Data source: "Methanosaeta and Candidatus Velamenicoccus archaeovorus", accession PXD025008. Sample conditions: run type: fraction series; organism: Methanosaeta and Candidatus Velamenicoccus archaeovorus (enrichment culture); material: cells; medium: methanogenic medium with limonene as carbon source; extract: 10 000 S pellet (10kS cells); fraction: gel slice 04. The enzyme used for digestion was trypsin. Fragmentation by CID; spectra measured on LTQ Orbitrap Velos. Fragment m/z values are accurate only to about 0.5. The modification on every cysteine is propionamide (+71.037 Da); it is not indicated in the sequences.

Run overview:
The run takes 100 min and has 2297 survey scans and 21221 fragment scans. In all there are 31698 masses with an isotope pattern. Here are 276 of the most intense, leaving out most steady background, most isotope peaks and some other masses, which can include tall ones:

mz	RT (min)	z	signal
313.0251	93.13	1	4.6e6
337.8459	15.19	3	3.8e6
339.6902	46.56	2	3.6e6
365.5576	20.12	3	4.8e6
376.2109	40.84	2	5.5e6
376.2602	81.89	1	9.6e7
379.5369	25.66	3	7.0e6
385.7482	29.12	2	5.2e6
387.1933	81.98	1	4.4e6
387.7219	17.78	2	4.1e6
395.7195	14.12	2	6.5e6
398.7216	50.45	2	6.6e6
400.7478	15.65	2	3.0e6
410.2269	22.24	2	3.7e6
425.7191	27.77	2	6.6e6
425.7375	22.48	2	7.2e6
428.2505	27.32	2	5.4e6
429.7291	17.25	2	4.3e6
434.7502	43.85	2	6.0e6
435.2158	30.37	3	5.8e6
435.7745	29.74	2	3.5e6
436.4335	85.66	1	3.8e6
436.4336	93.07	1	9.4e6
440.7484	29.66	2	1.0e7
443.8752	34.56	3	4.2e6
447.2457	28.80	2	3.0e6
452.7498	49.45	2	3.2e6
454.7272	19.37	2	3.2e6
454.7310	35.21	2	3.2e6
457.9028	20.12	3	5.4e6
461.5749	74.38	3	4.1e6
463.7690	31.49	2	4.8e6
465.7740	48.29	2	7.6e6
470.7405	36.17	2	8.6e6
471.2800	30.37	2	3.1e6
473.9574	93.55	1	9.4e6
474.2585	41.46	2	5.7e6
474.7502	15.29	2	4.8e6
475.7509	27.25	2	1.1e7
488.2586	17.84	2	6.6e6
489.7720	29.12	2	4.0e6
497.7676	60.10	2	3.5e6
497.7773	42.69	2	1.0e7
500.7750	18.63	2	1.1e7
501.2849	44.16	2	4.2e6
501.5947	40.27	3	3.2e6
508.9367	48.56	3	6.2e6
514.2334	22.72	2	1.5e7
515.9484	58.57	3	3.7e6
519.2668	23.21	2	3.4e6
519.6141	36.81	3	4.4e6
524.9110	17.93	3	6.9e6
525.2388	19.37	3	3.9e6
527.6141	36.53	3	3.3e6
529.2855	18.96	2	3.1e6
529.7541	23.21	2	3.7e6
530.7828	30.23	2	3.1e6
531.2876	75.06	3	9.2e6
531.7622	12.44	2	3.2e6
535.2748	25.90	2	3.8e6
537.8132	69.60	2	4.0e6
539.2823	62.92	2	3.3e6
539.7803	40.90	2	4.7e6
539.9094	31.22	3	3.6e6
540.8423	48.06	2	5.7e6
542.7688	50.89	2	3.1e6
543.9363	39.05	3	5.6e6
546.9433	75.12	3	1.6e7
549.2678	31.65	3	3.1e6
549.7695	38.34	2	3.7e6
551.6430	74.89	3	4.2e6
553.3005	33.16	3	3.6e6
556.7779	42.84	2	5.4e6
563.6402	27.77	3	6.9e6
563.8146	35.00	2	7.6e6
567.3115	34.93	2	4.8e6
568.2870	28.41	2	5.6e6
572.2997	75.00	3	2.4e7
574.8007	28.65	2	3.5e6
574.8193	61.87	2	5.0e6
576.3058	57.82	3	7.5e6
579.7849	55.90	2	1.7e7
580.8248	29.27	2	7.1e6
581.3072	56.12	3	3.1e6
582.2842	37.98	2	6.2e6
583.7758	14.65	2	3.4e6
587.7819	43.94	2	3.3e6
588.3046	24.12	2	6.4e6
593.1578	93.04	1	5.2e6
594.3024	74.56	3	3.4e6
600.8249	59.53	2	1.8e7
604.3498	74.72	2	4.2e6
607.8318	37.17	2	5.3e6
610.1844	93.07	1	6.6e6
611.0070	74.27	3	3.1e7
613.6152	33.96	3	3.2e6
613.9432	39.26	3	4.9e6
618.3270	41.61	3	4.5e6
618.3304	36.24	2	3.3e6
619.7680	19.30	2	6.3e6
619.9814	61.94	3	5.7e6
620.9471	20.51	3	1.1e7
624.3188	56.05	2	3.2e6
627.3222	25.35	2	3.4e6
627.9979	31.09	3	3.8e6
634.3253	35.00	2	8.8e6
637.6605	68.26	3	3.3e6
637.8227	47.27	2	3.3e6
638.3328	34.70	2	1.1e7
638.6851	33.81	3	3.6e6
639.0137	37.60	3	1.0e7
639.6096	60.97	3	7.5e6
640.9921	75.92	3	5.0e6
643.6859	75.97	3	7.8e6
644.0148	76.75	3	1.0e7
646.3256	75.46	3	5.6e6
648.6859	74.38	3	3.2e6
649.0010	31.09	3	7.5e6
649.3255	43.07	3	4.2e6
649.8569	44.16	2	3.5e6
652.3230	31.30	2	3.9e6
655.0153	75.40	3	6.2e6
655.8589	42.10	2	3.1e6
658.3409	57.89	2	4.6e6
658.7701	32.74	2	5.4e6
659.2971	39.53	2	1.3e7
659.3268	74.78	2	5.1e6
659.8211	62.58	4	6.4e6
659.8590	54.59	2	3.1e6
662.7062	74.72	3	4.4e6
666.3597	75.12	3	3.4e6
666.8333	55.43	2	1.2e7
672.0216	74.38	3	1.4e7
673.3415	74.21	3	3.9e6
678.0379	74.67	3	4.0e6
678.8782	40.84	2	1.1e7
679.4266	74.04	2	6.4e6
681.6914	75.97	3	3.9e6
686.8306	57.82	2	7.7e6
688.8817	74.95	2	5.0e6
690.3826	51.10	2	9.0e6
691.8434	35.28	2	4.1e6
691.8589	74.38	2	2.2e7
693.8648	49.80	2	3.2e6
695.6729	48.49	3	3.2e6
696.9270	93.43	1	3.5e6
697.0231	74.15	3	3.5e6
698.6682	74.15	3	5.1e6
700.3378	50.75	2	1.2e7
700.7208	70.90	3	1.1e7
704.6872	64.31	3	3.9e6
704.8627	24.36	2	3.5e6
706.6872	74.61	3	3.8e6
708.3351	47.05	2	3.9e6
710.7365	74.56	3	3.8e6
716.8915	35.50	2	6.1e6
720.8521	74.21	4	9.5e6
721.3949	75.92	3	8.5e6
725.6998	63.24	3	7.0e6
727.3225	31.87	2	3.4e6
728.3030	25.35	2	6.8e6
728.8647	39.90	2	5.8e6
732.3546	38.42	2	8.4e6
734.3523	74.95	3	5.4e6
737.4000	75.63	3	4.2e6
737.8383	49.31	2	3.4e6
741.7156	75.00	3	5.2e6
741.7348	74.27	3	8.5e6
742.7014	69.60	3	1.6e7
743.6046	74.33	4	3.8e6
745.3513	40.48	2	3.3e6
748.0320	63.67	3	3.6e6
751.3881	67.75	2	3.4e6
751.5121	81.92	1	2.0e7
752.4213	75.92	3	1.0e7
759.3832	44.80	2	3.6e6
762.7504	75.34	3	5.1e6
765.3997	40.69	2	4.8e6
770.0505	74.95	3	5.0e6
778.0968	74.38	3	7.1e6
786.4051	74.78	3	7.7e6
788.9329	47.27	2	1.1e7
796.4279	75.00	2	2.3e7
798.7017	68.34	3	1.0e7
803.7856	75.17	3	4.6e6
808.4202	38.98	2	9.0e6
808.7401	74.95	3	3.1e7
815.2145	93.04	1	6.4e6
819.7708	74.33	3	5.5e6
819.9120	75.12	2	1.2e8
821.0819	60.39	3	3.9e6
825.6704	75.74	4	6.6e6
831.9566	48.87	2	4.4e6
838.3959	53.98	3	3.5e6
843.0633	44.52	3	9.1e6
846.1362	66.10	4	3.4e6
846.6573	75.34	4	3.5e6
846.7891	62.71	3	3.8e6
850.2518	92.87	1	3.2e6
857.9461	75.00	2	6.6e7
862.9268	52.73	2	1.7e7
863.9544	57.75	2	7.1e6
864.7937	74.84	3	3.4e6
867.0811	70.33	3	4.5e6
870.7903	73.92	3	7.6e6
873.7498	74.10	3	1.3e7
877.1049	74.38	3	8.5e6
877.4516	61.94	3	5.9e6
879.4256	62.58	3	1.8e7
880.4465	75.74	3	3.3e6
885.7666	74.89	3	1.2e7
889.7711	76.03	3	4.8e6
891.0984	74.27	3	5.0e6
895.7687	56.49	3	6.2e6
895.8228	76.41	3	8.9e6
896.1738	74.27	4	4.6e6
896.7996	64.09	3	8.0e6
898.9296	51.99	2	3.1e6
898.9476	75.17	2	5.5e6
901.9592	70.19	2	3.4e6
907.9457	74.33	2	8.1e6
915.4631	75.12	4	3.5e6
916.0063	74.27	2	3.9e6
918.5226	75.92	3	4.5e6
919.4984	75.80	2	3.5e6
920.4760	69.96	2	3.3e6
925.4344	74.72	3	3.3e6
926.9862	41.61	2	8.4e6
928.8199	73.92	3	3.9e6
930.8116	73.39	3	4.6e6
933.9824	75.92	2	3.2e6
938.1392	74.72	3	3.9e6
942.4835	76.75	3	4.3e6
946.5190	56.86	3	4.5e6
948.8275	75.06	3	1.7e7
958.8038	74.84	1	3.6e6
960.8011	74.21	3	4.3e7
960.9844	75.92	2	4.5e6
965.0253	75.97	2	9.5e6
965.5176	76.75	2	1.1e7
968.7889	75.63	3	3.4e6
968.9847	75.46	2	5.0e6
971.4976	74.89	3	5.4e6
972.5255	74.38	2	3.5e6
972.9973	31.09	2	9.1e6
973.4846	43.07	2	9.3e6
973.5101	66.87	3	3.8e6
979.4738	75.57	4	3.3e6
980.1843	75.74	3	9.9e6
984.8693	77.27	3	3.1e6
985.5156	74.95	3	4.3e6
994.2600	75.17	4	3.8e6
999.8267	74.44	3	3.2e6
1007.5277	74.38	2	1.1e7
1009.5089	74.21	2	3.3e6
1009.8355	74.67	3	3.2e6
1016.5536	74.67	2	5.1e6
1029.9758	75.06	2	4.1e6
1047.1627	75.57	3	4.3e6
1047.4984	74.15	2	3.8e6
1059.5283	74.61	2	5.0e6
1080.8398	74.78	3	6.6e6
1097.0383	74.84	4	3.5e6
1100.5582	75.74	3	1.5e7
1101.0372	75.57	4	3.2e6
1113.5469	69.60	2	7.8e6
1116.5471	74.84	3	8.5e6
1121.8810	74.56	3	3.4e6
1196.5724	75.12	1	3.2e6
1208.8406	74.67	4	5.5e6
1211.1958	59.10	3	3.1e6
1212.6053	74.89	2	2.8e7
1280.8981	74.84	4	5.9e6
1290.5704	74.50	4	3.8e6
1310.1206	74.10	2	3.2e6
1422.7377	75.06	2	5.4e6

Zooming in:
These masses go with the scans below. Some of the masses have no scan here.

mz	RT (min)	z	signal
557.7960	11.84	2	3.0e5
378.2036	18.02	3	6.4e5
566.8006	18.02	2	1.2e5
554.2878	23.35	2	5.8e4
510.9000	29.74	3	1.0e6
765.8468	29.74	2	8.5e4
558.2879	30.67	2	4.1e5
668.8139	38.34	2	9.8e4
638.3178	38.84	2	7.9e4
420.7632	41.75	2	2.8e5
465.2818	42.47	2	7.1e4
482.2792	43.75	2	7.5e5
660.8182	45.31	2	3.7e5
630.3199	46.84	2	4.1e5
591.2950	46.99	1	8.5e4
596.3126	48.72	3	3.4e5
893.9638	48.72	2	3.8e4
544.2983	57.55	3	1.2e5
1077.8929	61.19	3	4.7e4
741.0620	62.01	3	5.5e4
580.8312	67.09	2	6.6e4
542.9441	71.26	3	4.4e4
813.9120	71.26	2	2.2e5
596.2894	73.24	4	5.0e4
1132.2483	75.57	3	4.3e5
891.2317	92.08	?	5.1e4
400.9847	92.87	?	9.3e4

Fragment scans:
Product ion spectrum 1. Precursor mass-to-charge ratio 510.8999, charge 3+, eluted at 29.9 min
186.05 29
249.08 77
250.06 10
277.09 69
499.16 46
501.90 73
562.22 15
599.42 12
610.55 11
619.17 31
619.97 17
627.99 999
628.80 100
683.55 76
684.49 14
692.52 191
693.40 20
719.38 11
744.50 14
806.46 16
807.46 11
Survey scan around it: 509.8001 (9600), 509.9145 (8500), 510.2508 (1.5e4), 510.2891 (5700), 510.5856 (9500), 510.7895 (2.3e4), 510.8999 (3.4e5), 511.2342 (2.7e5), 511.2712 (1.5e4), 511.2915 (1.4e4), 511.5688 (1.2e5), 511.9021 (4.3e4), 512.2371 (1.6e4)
Fragment ions: 806.46 y6, 627.99 y10++, 692.52 y11++ +E, 277.09 b2 +FE, 249.08 a2
First choice: FEGNNYSEEWKK, probability 99%

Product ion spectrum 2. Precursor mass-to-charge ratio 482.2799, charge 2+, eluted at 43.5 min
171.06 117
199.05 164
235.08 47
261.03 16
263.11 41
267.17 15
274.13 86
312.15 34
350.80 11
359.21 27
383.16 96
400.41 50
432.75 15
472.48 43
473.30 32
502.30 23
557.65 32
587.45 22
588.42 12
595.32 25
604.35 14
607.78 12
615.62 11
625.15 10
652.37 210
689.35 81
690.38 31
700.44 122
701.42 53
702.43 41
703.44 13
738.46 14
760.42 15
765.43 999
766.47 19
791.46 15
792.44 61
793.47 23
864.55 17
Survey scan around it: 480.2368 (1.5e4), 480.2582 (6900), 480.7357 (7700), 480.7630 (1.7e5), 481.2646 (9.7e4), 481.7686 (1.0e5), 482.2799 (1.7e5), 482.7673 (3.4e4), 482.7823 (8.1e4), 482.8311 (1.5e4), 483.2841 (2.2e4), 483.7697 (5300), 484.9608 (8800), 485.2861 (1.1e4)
Fragment ions: 595.32 y5, 652.37 y6 +G, 765.43 y7 +I, 383.16 y7++, 199.05 b2 +VV, 312.15 b3 +I, 760.42 b7, 171.06 a2, 766.47 y7 iso1
First choice: VVIGDYLGK, probability 85%

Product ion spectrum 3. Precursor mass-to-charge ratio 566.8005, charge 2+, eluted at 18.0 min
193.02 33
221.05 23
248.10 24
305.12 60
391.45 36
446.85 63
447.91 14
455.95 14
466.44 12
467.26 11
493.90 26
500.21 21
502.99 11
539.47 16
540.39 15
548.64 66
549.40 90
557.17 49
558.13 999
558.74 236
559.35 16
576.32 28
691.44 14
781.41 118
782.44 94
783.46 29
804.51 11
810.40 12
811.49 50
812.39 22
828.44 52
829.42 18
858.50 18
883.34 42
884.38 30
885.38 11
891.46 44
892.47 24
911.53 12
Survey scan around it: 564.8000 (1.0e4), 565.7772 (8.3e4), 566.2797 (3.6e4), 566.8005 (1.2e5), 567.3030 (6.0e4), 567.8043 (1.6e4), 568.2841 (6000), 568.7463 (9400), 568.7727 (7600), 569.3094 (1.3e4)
Fragment ions: 305.12 y3 +TGK, 576.32 y5 +RD, 891.46 y8 +SID, 557.17 b5, 828.44 b7 +RD, 810.40 b7-H2O, 811.49 b7-NH3, 558.13 parent-H2O++, 558.74 parent-NH3++, 812.39 b7-NH3 iso1, 829.42 b7 iso1, 892.47 y8 iso1
First choice: QLSIDRDTGK, probability 99%

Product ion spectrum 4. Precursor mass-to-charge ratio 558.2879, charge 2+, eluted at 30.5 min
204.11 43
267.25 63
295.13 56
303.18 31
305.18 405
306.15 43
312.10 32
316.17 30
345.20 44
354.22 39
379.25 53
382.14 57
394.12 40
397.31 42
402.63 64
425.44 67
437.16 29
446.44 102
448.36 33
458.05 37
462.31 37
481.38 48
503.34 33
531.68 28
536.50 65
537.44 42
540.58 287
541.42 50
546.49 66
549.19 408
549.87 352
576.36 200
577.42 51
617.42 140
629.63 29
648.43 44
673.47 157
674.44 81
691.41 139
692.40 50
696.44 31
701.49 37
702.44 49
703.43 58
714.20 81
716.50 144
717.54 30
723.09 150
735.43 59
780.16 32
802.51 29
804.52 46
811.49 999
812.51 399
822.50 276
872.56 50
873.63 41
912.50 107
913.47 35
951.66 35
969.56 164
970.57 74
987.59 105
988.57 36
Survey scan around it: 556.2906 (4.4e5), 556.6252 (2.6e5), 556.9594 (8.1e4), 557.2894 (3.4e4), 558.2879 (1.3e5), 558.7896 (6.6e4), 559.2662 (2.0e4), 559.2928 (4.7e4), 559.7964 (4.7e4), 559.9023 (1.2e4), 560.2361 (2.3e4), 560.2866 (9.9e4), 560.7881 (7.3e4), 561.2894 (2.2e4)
Compared with scan 3, this peptide measures about 17.03 Da lighter. Recurring here: that scan's y3 and y5. Moved by the same mass: scan 3's b7 to 811.49.
Fragment ions: 204.11 y2 +GK, 305.18 y3 +T, 576.36 y5 +RD, 691.41 y6 +D, 804.52 y7 +I, 446.44 y8++ +S, 425.44 b4, 696.44 b6 +DR, 811.49 b7 +D, 912.50 b8 +T, 969.56 b9 +G, 673.47 y6-H2O, 987.59 y9-NH3, 295.13 b3-NH3, 397.31 a4, 549.19 parent-H2O++, 577.42 y5 iso1, 674.44 y6-H2O iso1, 692.40 y6 iso1, 812.51 b7 iso1, 913.47 b8 iso1, 970.57 b9 iso1, 988.57 y9-NH3 iso1
First choice: (pyro)-QLSIDRDTGK, probability 99%

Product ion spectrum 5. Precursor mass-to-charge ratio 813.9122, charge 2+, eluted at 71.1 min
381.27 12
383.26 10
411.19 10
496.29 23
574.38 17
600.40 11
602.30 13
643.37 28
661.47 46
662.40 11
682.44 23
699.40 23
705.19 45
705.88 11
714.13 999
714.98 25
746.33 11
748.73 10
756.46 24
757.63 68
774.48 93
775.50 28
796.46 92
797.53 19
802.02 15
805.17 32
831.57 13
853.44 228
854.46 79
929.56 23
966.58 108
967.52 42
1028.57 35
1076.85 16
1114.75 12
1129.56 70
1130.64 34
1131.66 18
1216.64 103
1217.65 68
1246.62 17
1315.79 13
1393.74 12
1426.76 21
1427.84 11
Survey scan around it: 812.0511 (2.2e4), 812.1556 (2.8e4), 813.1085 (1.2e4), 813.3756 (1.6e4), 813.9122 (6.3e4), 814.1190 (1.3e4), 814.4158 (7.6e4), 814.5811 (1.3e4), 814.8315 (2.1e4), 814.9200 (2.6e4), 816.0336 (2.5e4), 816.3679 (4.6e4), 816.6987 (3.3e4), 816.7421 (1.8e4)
Fragment ions: 381.27 y3 +FSK, 496.29 y4 +D, 682.44 y5 +W, 796.46 y6 +N, 853.44 y7 +G, 966.58 y8 +I, 1129.56 y9 +Y, 1216.64 y10 +S, 1426.76 y12 +PI, 714.13 y12++, 661.47 b6, 774.48 b7 +I, 831.57 b8 +G, 1393.74 b12, 643.37 b6-H2O, 756.46 b7-H2O, 805.17 parent-H2O++, 662.40 b6 iso1, 775.50 b7 iso1, 797.53 y6 iso1, 854.46 y7 iso1, 967.52 y8 iso1, 1130.64 y9 iso1, 1217.65 y10 iso1, 1427.84 y12 iso1
First choice: ISPISYIGNWDFSK, probability 99%

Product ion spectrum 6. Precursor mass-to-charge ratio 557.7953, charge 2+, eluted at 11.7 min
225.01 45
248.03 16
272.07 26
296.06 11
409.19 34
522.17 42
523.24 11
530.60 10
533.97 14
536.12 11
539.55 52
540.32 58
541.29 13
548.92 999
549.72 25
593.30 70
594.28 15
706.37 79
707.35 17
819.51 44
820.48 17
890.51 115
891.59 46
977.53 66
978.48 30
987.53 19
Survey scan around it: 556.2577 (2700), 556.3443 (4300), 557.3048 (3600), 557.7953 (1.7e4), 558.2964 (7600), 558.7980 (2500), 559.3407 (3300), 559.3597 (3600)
Fragment ions: 593.30 y7, 706.37 y8 +L, 819.51 y9 +I, 890.51 y10 +A, 977.53 y11 +S, 225.01 b2 +HS, 409.19 b4 +AI, 522.17 b5 +L, 548.92 parent-H2O++, 523.24 b5 iso1, 594.28 y7 iso1, 707.35 y8 iso1, 820.48 y9 iso1, 891.59 y10 iso1, 978.48 y11 iso1
First choice: HSAILGSTGSGK, probability 99%

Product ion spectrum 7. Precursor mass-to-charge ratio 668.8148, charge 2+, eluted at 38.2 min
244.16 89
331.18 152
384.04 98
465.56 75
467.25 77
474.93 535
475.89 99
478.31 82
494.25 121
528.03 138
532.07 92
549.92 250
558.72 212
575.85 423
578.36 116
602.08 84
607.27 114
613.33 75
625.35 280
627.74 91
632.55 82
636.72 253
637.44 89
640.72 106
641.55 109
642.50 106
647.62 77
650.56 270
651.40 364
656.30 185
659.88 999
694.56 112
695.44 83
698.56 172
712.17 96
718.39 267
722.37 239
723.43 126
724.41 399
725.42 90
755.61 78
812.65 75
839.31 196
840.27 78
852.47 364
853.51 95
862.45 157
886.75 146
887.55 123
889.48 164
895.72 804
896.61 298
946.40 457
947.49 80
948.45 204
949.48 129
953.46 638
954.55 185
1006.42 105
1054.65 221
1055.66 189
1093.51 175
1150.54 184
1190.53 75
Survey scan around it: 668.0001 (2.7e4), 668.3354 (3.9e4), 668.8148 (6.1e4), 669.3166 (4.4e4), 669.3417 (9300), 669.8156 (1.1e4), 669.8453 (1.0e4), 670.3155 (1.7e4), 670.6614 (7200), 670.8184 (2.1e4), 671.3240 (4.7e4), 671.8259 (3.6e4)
Fragment ions: 244.16 y2 +PK, 331.18 y3 +S, 478.31 y4 +F, 625.35 y5 +M(ox), 724.41 y6 +V, 852.47 y7 +Q, 953.46 y8 +T, 384.04 b3 +YGY, 613.33 b5 +TQ, 1006.42 b8 +VM(ox)F, 1093.51 b9 +S, 1190.53 b10 +P, 467.25 b4-H2O, 659.88 parent-H2O++, 725.42 y6 iso1, 853.51 y7 iso1, 954.55 y8 iso1
First choice: YGYTQVM(ox)FSPK, probability 99%

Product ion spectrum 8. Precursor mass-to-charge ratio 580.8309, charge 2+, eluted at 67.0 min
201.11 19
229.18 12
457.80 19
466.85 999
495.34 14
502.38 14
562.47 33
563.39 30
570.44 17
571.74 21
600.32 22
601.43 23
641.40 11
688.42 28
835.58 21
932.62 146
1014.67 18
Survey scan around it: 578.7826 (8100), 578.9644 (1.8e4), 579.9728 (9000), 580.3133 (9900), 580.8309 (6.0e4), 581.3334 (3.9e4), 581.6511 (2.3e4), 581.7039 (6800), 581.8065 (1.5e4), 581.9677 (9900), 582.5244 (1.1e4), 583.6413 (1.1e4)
Fragment ions: 502.38 y4, 601.43 y5 +V, 688.42 y6 +S, 835.58 y7 +F, 932.62 y8 +P, 466.85 y8++, 229.18 b2 +DL, 1014.67 b9, 641.40 b6-H2O, 571.74 parent-H2O++
First choice: DLPFSVEIIK, probability 99%

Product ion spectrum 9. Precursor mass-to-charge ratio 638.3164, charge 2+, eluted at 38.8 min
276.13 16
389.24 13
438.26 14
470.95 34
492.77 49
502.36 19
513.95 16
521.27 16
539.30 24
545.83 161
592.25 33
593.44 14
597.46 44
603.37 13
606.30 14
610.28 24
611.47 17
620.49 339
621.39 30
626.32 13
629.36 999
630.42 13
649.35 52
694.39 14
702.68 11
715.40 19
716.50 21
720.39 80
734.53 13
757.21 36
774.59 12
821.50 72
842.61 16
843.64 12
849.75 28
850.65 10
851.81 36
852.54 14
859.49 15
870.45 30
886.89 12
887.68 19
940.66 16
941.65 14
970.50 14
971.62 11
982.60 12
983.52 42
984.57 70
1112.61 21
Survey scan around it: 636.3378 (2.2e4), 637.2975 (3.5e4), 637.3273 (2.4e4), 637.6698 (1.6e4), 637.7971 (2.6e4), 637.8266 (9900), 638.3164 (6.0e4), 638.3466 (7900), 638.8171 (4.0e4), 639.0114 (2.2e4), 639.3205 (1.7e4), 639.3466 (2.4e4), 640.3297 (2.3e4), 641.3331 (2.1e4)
Fragment ions: 649.35 y5, 720.39 y6 +A, 821.50 y7 +T, 984.57 y8 +Y, 492.77 y8++, 539.30 b4-NH3, 610.28 b5-NH3, 757.21 b6-NH3, 870.45 b7-NH3, 983.52 b8-NH3, 1112.61 b9-NH3, 629.36 parent-H2O++
First choice: QYYTAM(ox)ILEK, probability 99%

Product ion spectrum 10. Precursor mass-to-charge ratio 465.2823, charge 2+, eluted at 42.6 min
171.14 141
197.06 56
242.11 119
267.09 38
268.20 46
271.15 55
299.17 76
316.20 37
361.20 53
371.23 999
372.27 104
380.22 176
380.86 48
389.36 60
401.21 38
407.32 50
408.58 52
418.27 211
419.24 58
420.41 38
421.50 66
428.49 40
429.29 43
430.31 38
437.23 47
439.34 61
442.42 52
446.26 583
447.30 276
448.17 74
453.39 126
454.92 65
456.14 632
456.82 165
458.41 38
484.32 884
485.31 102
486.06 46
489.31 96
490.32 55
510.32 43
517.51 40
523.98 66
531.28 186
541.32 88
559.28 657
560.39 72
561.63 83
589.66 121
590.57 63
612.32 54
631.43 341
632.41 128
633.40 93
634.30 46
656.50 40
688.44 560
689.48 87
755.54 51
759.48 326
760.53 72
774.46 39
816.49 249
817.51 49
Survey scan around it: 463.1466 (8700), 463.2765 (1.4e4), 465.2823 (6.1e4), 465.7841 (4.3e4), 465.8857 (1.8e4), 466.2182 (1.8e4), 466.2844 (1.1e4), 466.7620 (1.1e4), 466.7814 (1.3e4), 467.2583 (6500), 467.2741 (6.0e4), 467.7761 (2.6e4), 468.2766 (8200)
Fragment ions: 371.23 y3 +PVR, 484.32 y4 +I, 631.43 y5 +F, 316.20 y5++, 688.44 y6 +G, 759.48 y7 +A, 380.22 y7++, 816.49 y8 +G, 171.14 b2 +LG, 242.11 b3 +A, 299.17 b4 +G, 446.26 b5 +F, 559.28 b6 +I, 656.50 b7 +P, 755.54 b8 +V, 541.32 b6-H2O, 271.15 a4, 418.27 a5, 456.14 parent-H2O++, 372.27 y3 iso1, 485.31 y4 iso1, 560.39 b6 iso1, 632.41 y5 iso1, 689.48 y6 iso1, 760.53 y7 iso1, 817.51 y8 iso1
First choice: LGAGFIPVR, probability 99%

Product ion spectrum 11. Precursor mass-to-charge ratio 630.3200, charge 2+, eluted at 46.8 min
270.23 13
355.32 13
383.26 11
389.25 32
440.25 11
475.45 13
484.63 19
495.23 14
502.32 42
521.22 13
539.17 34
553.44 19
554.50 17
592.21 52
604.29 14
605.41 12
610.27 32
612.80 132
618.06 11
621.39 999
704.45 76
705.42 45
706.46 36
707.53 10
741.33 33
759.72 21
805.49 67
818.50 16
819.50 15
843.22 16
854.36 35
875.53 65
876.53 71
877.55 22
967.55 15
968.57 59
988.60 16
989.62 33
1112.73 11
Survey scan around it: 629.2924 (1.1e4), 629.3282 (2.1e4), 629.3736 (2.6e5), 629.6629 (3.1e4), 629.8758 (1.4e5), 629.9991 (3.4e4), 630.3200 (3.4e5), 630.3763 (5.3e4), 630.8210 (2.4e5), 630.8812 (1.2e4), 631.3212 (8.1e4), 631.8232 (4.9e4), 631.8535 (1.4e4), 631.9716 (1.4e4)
Against scan 9, this peptide measures about 15.99 Da lighter. Moved by the same mass: that scan's y6 to 704.45, y7 to 805.49, y8 to 968.57.
Fragment ions: 389.25 y3 +LEK, 502.32 y4 +I, 704.45 y6 +AM, 805.49 y7 +T, 968.57 y8 +Y, 539.17 b4-NH3, 610.27 b5-NH3, 741.33 b6-NH3, 854.36 b7-NH3, 621.39 parent-H2O++, 705.42 y6 iso1
First choice: QYYTAMILEK, probability 99%

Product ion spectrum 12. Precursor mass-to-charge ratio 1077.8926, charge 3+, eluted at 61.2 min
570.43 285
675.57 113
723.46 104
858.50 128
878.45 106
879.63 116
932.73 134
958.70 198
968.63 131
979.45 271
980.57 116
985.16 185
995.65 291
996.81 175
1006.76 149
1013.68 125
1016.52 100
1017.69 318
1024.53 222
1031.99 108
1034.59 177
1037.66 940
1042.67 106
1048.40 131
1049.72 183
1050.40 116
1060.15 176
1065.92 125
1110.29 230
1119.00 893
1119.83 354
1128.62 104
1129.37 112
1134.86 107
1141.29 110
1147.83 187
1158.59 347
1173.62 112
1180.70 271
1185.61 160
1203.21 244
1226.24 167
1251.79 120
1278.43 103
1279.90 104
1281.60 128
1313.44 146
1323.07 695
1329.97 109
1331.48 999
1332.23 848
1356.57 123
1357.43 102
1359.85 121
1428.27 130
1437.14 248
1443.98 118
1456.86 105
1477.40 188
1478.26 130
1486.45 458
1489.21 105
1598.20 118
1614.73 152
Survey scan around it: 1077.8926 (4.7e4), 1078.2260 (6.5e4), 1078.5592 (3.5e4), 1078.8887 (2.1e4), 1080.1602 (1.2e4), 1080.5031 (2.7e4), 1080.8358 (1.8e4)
Fragment ions: none
First choice: unidentified

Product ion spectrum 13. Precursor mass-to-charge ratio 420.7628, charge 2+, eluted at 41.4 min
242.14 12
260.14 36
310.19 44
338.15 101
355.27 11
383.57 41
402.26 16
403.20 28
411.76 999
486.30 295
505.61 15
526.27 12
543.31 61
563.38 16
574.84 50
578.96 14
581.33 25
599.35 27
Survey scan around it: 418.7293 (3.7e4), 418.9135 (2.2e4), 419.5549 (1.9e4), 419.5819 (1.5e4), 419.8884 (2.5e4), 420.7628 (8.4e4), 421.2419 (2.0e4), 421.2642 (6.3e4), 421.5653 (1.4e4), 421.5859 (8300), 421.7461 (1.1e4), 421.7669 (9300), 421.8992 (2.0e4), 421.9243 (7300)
Fragment ions: 260.14 y2 +LK, 486.30 y4 +PE, 599.35 y5 +I, 355.27 b3 +QLI, 338.15 b3-NH3, 411.76 parent-H2O++
First choice: QLIPELK, probability 95%

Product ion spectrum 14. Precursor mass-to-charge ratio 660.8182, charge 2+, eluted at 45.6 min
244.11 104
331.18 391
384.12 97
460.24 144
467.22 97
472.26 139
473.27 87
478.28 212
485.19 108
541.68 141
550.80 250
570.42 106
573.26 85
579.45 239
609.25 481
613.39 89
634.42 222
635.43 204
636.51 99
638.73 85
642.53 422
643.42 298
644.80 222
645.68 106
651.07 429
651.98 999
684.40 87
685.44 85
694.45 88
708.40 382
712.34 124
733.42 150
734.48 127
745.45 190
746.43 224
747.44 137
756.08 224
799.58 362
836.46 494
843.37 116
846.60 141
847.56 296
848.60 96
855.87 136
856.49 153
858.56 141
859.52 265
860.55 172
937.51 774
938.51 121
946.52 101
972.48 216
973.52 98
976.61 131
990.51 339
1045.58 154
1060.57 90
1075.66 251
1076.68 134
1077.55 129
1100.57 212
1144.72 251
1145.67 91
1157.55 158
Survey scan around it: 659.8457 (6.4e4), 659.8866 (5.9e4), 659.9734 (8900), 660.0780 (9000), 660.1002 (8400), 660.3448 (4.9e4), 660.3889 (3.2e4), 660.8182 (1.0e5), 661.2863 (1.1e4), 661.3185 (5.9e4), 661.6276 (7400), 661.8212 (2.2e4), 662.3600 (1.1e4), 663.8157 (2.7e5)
Against scan 7, the neutral mass is about 15.99 Da lighter. Shared peaks include scan 7's b3, b5, y2, y3 and y4. Shifted by that mass: scan 7's b8 to 990.51, y5 to 609.25, y6 to 708.40, y7 to 836.46, y8 to 937.51.
Fragment ions: 244.11 y2 +PK, 331.18 y3 +S, 478.28 y4 +F, 609.25 y5 +M, 708.40 y6 +V, 836.46 y7 +Q, 937.51 y8 +T, 1100.57 y9 +Y, 550.80 y9++, 1157.55 y10 +G, 579.45 y10++, 384.12 b3 +YGY, 485.19 b4 +T, 613.39 b5 +Q, 712.34 b6 +V, 843.37 b7 +M, 990.51 b8 +F, 467.22 b4-H2O, 972.48 b8-H2O, 684.40 a6, 460.24 y4-H2O or y8-H2O++, 651.98 parent-H2O++, 938.51 y8 iso1, 973.52 b8-H2O iso1
First choice: YGYTQVMFSPK, probability 99%

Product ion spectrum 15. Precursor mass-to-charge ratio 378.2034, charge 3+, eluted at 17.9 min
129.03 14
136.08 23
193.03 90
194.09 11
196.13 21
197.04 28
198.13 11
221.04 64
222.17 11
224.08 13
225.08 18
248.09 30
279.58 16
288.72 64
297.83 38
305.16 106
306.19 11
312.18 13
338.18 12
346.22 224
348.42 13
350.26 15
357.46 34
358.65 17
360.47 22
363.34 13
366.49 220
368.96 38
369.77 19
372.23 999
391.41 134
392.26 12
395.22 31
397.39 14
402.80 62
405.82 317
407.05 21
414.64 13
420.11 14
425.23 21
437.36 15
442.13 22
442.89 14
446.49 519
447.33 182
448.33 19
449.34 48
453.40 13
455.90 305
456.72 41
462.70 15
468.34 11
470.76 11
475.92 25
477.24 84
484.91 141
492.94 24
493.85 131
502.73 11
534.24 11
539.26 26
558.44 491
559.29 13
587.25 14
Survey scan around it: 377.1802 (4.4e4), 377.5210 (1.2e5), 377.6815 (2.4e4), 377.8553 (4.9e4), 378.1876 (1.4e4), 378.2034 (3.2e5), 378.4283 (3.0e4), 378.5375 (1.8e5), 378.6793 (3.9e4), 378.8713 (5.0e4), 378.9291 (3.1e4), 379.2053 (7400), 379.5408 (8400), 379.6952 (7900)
Compared with scan 4, the neutral mass is about 17.03 Da heavier. The peaks in common include that scan's y3 and y8++. Moved by the same mass: that scan's b4 to 442.13.
Fragment ions: 305.16 y3 +TGK, 288.72 y5++ +RD, 193.03 y5+++, 346.22 y6++ +D, 402.80 y7++ +I, 446.49 y8++ +S, 442.13 b4, 357.46 b6++ +DR, 425.23 b4-NH3, 539.26 b5-H2O, 405.82 b7-H2O++, 484.91 b9-H2O++, 493.85 b9++ or y9-H2O++, 372.23 parent-H2O+++
First choice: QLSIDRDTGK, probability 99%

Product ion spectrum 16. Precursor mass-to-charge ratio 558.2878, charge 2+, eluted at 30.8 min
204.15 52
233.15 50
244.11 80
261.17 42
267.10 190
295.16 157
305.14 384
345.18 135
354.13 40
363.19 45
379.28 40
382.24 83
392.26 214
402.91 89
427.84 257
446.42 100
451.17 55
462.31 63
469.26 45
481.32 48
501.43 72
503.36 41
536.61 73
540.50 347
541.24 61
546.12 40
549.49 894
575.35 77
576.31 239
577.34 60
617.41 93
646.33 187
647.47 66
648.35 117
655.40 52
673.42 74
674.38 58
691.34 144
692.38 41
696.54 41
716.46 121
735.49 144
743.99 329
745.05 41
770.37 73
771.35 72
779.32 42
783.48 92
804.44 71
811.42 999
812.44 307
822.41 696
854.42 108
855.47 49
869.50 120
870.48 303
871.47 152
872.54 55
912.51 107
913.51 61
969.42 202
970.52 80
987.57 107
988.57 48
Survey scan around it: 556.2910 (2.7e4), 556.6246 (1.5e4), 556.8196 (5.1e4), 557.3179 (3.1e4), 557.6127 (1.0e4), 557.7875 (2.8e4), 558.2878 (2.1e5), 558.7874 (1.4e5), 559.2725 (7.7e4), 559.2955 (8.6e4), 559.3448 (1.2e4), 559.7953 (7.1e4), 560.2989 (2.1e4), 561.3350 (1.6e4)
Same precursor as scan 4 and at about the same time. Recurring here: scan 4's b8, b9, y2, y3, y5, y6, y7 and y8++.
Fragment ions: 204.15 y2 +GK, 305.14 y3 +T, 576.31 y5 +RD, 691.34 y6 +D, 804.44 y7 +I, 402.91 y7++, 446.42 y8++ +S, 811.42 b7, 912.51 b8 +T, 969.42 b9 +G, 673.42 y6-H2O, 987.57 y9-NH3, 295.16 b3-NH3, 549.49 parent-H2O++, 577.34 y5 iso1, 692.38 y6 iso1, 812.44 b7 iso1, 913.51 b8 iso1, 970.52 b9 iso1, 988.57 y9-NH3 iso1
First choice: (pyro)-QLSIDRDTGK, probability 99%

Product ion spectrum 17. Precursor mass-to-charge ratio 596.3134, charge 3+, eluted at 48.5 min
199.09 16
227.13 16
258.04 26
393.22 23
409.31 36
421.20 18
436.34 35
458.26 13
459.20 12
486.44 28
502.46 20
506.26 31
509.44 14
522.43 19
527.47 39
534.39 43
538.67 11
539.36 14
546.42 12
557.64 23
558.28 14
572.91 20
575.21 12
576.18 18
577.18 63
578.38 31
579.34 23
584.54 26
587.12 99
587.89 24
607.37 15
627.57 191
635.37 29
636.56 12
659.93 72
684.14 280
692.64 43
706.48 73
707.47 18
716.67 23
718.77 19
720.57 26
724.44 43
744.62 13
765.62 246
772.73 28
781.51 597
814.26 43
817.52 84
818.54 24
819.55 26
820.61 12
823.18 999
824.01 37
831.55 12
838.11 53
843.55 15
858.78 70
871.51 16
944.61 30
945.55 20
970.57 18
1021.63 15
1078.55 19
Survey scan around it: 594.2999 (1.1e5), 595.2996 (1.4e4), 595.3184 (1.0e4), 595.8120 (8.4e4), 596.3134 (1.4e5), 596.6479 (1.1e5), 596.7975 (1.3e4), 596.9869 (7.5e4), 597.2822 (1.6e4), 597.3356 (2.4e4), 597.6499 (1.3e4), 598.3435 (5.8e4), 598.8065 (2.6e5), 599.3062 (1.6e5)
Fragment ions: 506.26 y4, 720.57 y6 +LT, 817.52 y7 +P, 409.31 y7++, 527.47 y9++ +HV, 577.18 y10++ +V, 627.57 y11++ +T, 684.14 y12++ +I, 765.62 y13++ +Y, 823.18 y14++ +D, 858.78 y15++ +A, 258.04 b3 +AAD, 635.37 b6 +YIT, 436.34 b8++ +VH, 636.56 b6 iso1, 818.54 y7 iso1
First choice: AADYITVHVPLTEETK, probability 99%

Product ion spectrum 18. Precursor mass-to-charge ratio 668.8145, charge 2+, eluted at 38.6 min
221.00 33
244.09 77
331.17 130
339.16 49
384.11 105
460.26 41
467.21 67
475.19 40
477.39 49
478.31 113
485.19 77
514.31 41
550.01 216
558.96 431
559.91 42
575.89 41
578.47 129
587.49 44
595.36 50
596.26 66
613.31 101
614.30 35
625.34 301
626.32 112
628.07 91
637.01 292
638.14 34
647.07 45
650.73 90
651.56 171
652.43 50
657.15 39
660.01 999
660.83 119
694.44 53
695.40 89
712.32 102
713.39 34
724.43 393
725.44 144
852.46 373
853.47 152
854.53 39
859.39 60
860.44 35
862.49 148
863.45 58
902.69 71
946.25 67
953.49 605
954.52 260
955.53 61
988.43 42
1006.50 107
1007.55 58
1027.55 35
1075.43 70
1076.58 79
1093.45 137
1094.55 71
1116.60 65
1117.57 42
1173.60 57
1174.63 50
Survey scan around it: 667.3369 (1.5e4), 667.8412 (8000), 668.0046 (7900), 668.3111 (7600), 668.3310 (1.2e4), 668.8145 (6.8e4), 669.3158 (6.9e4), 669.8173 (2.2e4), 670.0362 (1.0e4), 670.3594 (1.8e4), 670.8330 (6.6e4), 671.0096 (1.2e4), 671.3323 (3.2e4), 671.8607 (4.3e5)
Same precursor as scan 7 and at about the same time. The peaks in common include that scan's b9, y2, y3, y4, y5, y6, y7 and y8.
Fragment ions: 244.09 y2 +PK, 331.17 y3 +S, 478.31 y4 +F, 625.34 y5 +M(ox), 724.43 y6 +V, 852.46 y7 +Q, 953.49 y8 +T, 477.39 y8++, 1116.60 y9 +Y, 558.96 y9++, 587.49 y10++ +G, 221.00 b2 +YG, 384.11 b3 +Y, 485.19 b4 +T, 613.31 b5 +Q, 712.32 b6 +V, 859.39 b7 +M(ox), 1006.50 b8 +F, 1093.45 b9 +S, 460.26 y4-H2O, 550.01 y9-H2O++, 578.47 y10-H2O++, 467.21 b4-H2O, 595.36 b5-H2O, 596.26 b5-NH3, 694.44 b6-H2O, 695.40 b6-NH3, 988.43 b8-H2O, 1075.43 b9-H2O, 1076.58 b9-NH3, 660.01 parent-H2O++, 614.30 b5 iso1, 626.32 y5 iso1, 713.39 b6 iso1, 725.44 y6 iso1, 853.47 y7 iso1, 860.44 b7 iso1, 954.52 y8 iso1, 1007.55 b8 iso1, 1094.55 b9 iso1, 1117.57 y9 iso1
First choice: YGYTQVM(ox)FSPK, probability 99%

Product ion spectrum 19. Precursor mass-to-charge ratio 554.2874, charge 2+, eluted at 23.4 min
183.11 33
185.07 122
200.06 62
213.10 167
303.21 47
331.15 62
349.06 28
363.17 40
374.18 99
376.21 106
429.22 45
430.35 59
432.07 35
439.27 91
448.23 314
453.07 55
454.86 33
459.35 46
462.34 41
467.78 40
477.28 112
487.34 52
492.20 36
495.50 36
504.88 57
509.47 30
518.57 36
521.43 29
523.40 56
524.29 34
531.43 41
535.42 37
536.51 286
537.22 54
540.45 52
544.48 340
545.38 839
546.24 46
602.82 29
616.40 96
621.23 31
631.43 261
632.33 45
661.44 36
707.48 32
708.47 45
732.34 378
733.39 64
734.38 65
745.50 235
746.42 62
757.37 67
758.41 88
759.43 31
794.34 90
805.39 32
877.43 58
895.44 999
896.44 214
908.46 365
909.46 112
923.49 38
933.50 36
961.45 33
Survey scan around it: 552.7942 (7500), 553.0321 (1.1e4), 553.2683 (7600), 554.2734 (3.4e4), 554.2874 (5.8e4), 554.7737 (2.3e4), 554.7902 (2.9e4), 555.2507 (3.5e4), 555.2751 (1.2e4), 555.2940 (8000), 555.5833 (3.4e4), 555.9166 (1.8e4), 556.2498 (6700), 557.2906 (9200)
Fragment ions: 429.22 y5, 544.48 y6 +N(deam), 631.43 y7 +S, 732.34 y8 +T, 895.44 y9 +Y, 448.23 y9++, 213.10 b2 +VL, 376.21 b3 +Y, 477.28 b4 +T, 961.45 b10, 877.43 y9-H2O, 439.27 y9-H2O++, 459.35 b4-H2O, 185.07 a2, 805.39 a8, 933.50 a10, 545.38 parent-H2O++, 632.33 y7 iso1, 733.39 y8 iso1, 896.44 y9 iso1
First choice: VLYTSN(deam)GPGAK, probability 95%

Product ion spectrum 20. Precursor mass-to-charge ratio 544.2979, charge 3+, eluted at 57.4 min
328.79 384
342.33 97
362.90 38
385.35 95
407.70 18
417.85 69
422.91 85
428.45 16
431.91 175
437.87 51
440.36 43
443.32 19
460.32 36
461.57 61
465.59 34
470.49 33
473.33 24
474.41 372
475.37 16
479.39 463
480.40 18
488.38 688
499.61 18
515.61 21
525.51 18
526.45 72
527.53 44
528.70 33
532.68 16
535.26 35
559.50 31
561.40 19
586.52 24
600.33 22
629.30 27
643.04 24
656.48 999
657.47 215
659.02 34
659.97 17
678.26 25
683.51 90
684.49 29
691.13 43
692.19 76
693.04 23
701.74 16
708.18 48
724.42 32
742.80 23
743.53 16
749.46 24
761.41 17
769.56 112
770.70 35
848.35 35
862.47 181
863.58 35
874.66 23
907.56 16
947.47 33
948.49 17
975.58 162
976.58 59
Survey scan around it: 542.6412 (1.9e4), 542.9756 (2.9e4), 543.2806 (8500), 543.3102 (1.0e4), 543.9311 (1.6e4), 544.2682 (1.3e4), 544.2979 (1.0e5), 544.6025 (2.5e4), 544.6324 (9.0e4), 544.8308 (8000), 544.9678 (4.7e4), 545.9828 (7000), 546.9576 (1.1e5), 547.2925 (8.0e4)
Fragment ions: 460.32 y4, 559.50 y5 +V, 656.48 y6 +P, 328.79 y6++, 769.56 y7 +L, 385.35 y7++, 515.61 y9++ +FL, 708.18 y13++, 749.46 b7, 862.47 b8 +L, 431.91 b8++, 975.58 b9 +L, 488.38 b9++, 586.52 b11++ +PV, 643.04 b12++ +I, 422.91 b8-H2O++, 479.39 b9-H2O++, 657.47 y6 iso1, 770.70 y7 iso1, 863.58 b8 iso1, 976.58 b9 iso1
First choice: TDGRGDFLLPVIAEK, probability 99%

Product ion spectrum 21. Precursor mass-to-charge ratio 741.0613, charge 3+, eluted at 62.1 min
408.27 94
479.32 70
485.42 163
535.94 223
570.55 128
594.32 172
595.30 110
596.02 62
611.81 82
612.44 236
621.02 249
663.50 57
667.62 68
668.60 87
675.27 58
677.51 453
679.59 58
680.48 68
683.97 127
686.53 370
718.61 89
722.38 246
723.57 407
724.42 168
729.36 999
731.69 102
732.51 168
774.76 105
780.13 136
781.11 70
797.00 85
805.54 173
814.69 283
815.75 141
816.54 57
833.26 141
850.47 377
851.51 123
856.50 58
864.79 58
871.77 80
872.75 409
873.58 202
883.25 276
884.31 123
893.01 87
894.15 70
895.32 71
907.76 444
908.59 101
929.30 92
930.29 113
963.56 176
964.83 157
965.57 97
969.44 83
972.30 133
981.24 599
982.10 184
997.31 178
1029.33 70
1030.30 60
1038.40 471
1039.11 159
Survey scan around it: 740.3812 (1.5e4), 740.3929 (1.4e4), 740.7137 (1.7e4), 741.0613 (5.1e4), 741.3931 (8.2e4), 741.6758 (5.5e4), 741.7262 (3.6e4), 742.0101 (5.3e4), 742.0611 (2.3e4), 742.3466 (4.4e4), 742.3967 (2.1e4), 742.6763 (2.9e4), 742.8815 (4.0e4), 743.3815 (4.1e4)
Fragment ions: 408.27 y3 +FNK, 479.32 y4 +A, 594.32 y5 +D, 722.38 y6 +Q, 850.47 y7 +Q, 963.56 y8 +L, 612.44 b6, 856.50 b8 +PF, 485.42 b9++ +I, 535.94 b10++ +T, 686.53 b13++ +STL, 814.69 b15++ +QQ, 907.76 b17++ +DA, 981.24 b18++ +F, 1038.40 b19++ +N, 570.55 b11-H2O++, 621.02 b12-H2O++, 677.51 b13-H2O++, 805.54 y14++ or b15-H2O++, 851.51 y7 iso1
First choice: SRSPLAPFITSTLQQDAFNK, probability 99%

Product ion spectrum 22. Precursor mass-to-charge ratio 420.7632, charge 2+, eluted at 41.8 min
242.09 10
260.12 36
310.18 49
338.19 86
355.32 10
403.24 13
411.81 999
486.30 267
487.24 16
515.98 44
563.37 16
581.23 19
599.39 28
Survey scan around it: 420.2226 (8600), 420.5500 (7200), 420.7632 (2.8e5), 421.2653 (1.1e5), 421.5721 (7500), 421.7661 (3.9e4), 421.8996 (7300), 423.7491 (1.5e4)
The same precursor as scan 13 and at about the same time. Recurring here: scan 13's y2, y4 and y5.
Fragment ions: 260.12 y2 +LK, 486.30 y4 +PE, 599.39 y5 +I, 338.19 b3-NH3, 411.81 parent-H2O++, 487.24 y4 iso1
First choice: QLIPELK, probability 98%

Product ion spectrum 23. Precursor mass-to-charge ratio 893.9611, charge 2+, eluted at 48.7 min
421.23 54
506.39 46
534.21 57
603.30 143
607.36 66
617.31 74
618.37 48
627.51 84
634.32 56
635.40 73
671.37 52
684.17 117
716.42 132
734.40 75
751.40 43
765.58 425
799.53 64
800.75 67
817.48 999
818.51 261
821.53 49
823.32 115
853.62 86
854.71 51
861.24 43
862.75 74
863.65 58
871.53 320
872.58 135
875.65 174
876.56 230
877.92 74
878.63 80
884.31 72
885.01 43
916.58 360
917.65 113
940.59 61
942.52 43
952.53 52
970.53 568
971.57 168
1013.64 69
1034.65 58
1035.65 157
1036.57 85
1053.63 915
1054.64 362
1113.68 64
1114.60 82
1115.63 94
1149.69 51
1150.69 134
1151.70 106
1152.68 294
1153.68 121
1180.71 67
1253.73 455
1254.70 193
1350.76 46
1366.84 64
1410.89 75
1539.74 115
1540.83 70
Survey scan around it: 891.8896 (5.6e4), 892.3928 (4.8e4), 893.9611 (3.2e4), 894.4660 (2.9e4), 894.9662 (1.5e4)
The same neutral mass as scan 17, at another charge and at about the same time. The peaks in common include scan 17's b6, y7, y11++, y12++, y13++ and y14++.
Fragment ions: 817.48 y7, 916.58 y8 +V, 1053.63 y9 +H, 1152.68 y10 +V, 1253.73 y11 +T, 627.51 y11++, 1366.84 y12 +I, 684.17 y12++, 765.58 y13++ +Y, 823.32 y14++ +D, 421.23 b4, 534.21 b5 +I, 635.40 b6 +T, 734.40 b7 +V, 871.53 b8 +H, 970.53 b9 +V, 1180.71 b11 +PL, 1410.89 b13 +TE, 1539.74 b14 +E, 799.53 y7-H2O, 1035.65 y9-H2O, 617.31 b6-H2O, 716.42 b7-H2O, 952.53 b9-H2O, 942.52 a9, 885.01 parent-H2O++, 818.51 y7 iso1, 872.58 b8 iso1, 917.65 y8 iso1, 971.57 b9 iso1, 1054.64 y9 iso1, 1153.68 y10 iso1, 1254.70 y11 iso1, 1540.83 b14 iso1
First choice: AADYITVHVPLTEETK, probability 99%

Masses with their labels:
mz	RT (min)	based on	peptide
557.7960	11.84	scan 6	HSAILGSTGSGK
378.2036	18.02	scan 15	QLSIDRDTGK
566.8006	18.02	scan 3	QLSIDRDTGK
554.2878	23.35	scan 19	VLYTSN(deam)GPGAK
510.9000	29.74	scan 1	FEGNNYSEEWKK
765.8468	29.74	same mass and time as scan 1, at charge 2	FEGNNYSEEWKK
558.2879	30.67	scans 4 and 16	(pyro)-QLSIDRDTGK
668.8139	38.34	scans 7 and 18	YGYTQVM(ox)FSPK
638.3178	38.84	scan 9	QYYTAM(ox)ILEK
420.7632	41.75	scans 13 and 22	QLIPELK
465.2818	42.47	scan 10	LGAGFIPVR
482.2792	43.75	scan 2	VVIGDYLGK
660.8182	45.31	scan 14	YGYTQVMFSPK
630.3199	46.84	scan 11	QYYTAMILEK
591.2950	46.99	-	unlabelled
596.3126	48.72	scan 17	AADYITVHVPLTEETK
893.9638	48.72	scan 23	AADYITVHVPLTEETK
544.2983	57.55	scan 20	TDGRGDFLLPVIAEK
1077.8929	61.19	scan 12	unlabelled
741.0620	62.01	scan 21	SRSPLAPFITSTLQQDAFNK
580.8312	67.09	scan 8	DLPFSVEIIK
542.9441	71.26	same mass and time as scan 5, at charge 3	ISPISYIGNWDFSK
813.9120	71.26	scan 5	ISPISYIGNWDFSK
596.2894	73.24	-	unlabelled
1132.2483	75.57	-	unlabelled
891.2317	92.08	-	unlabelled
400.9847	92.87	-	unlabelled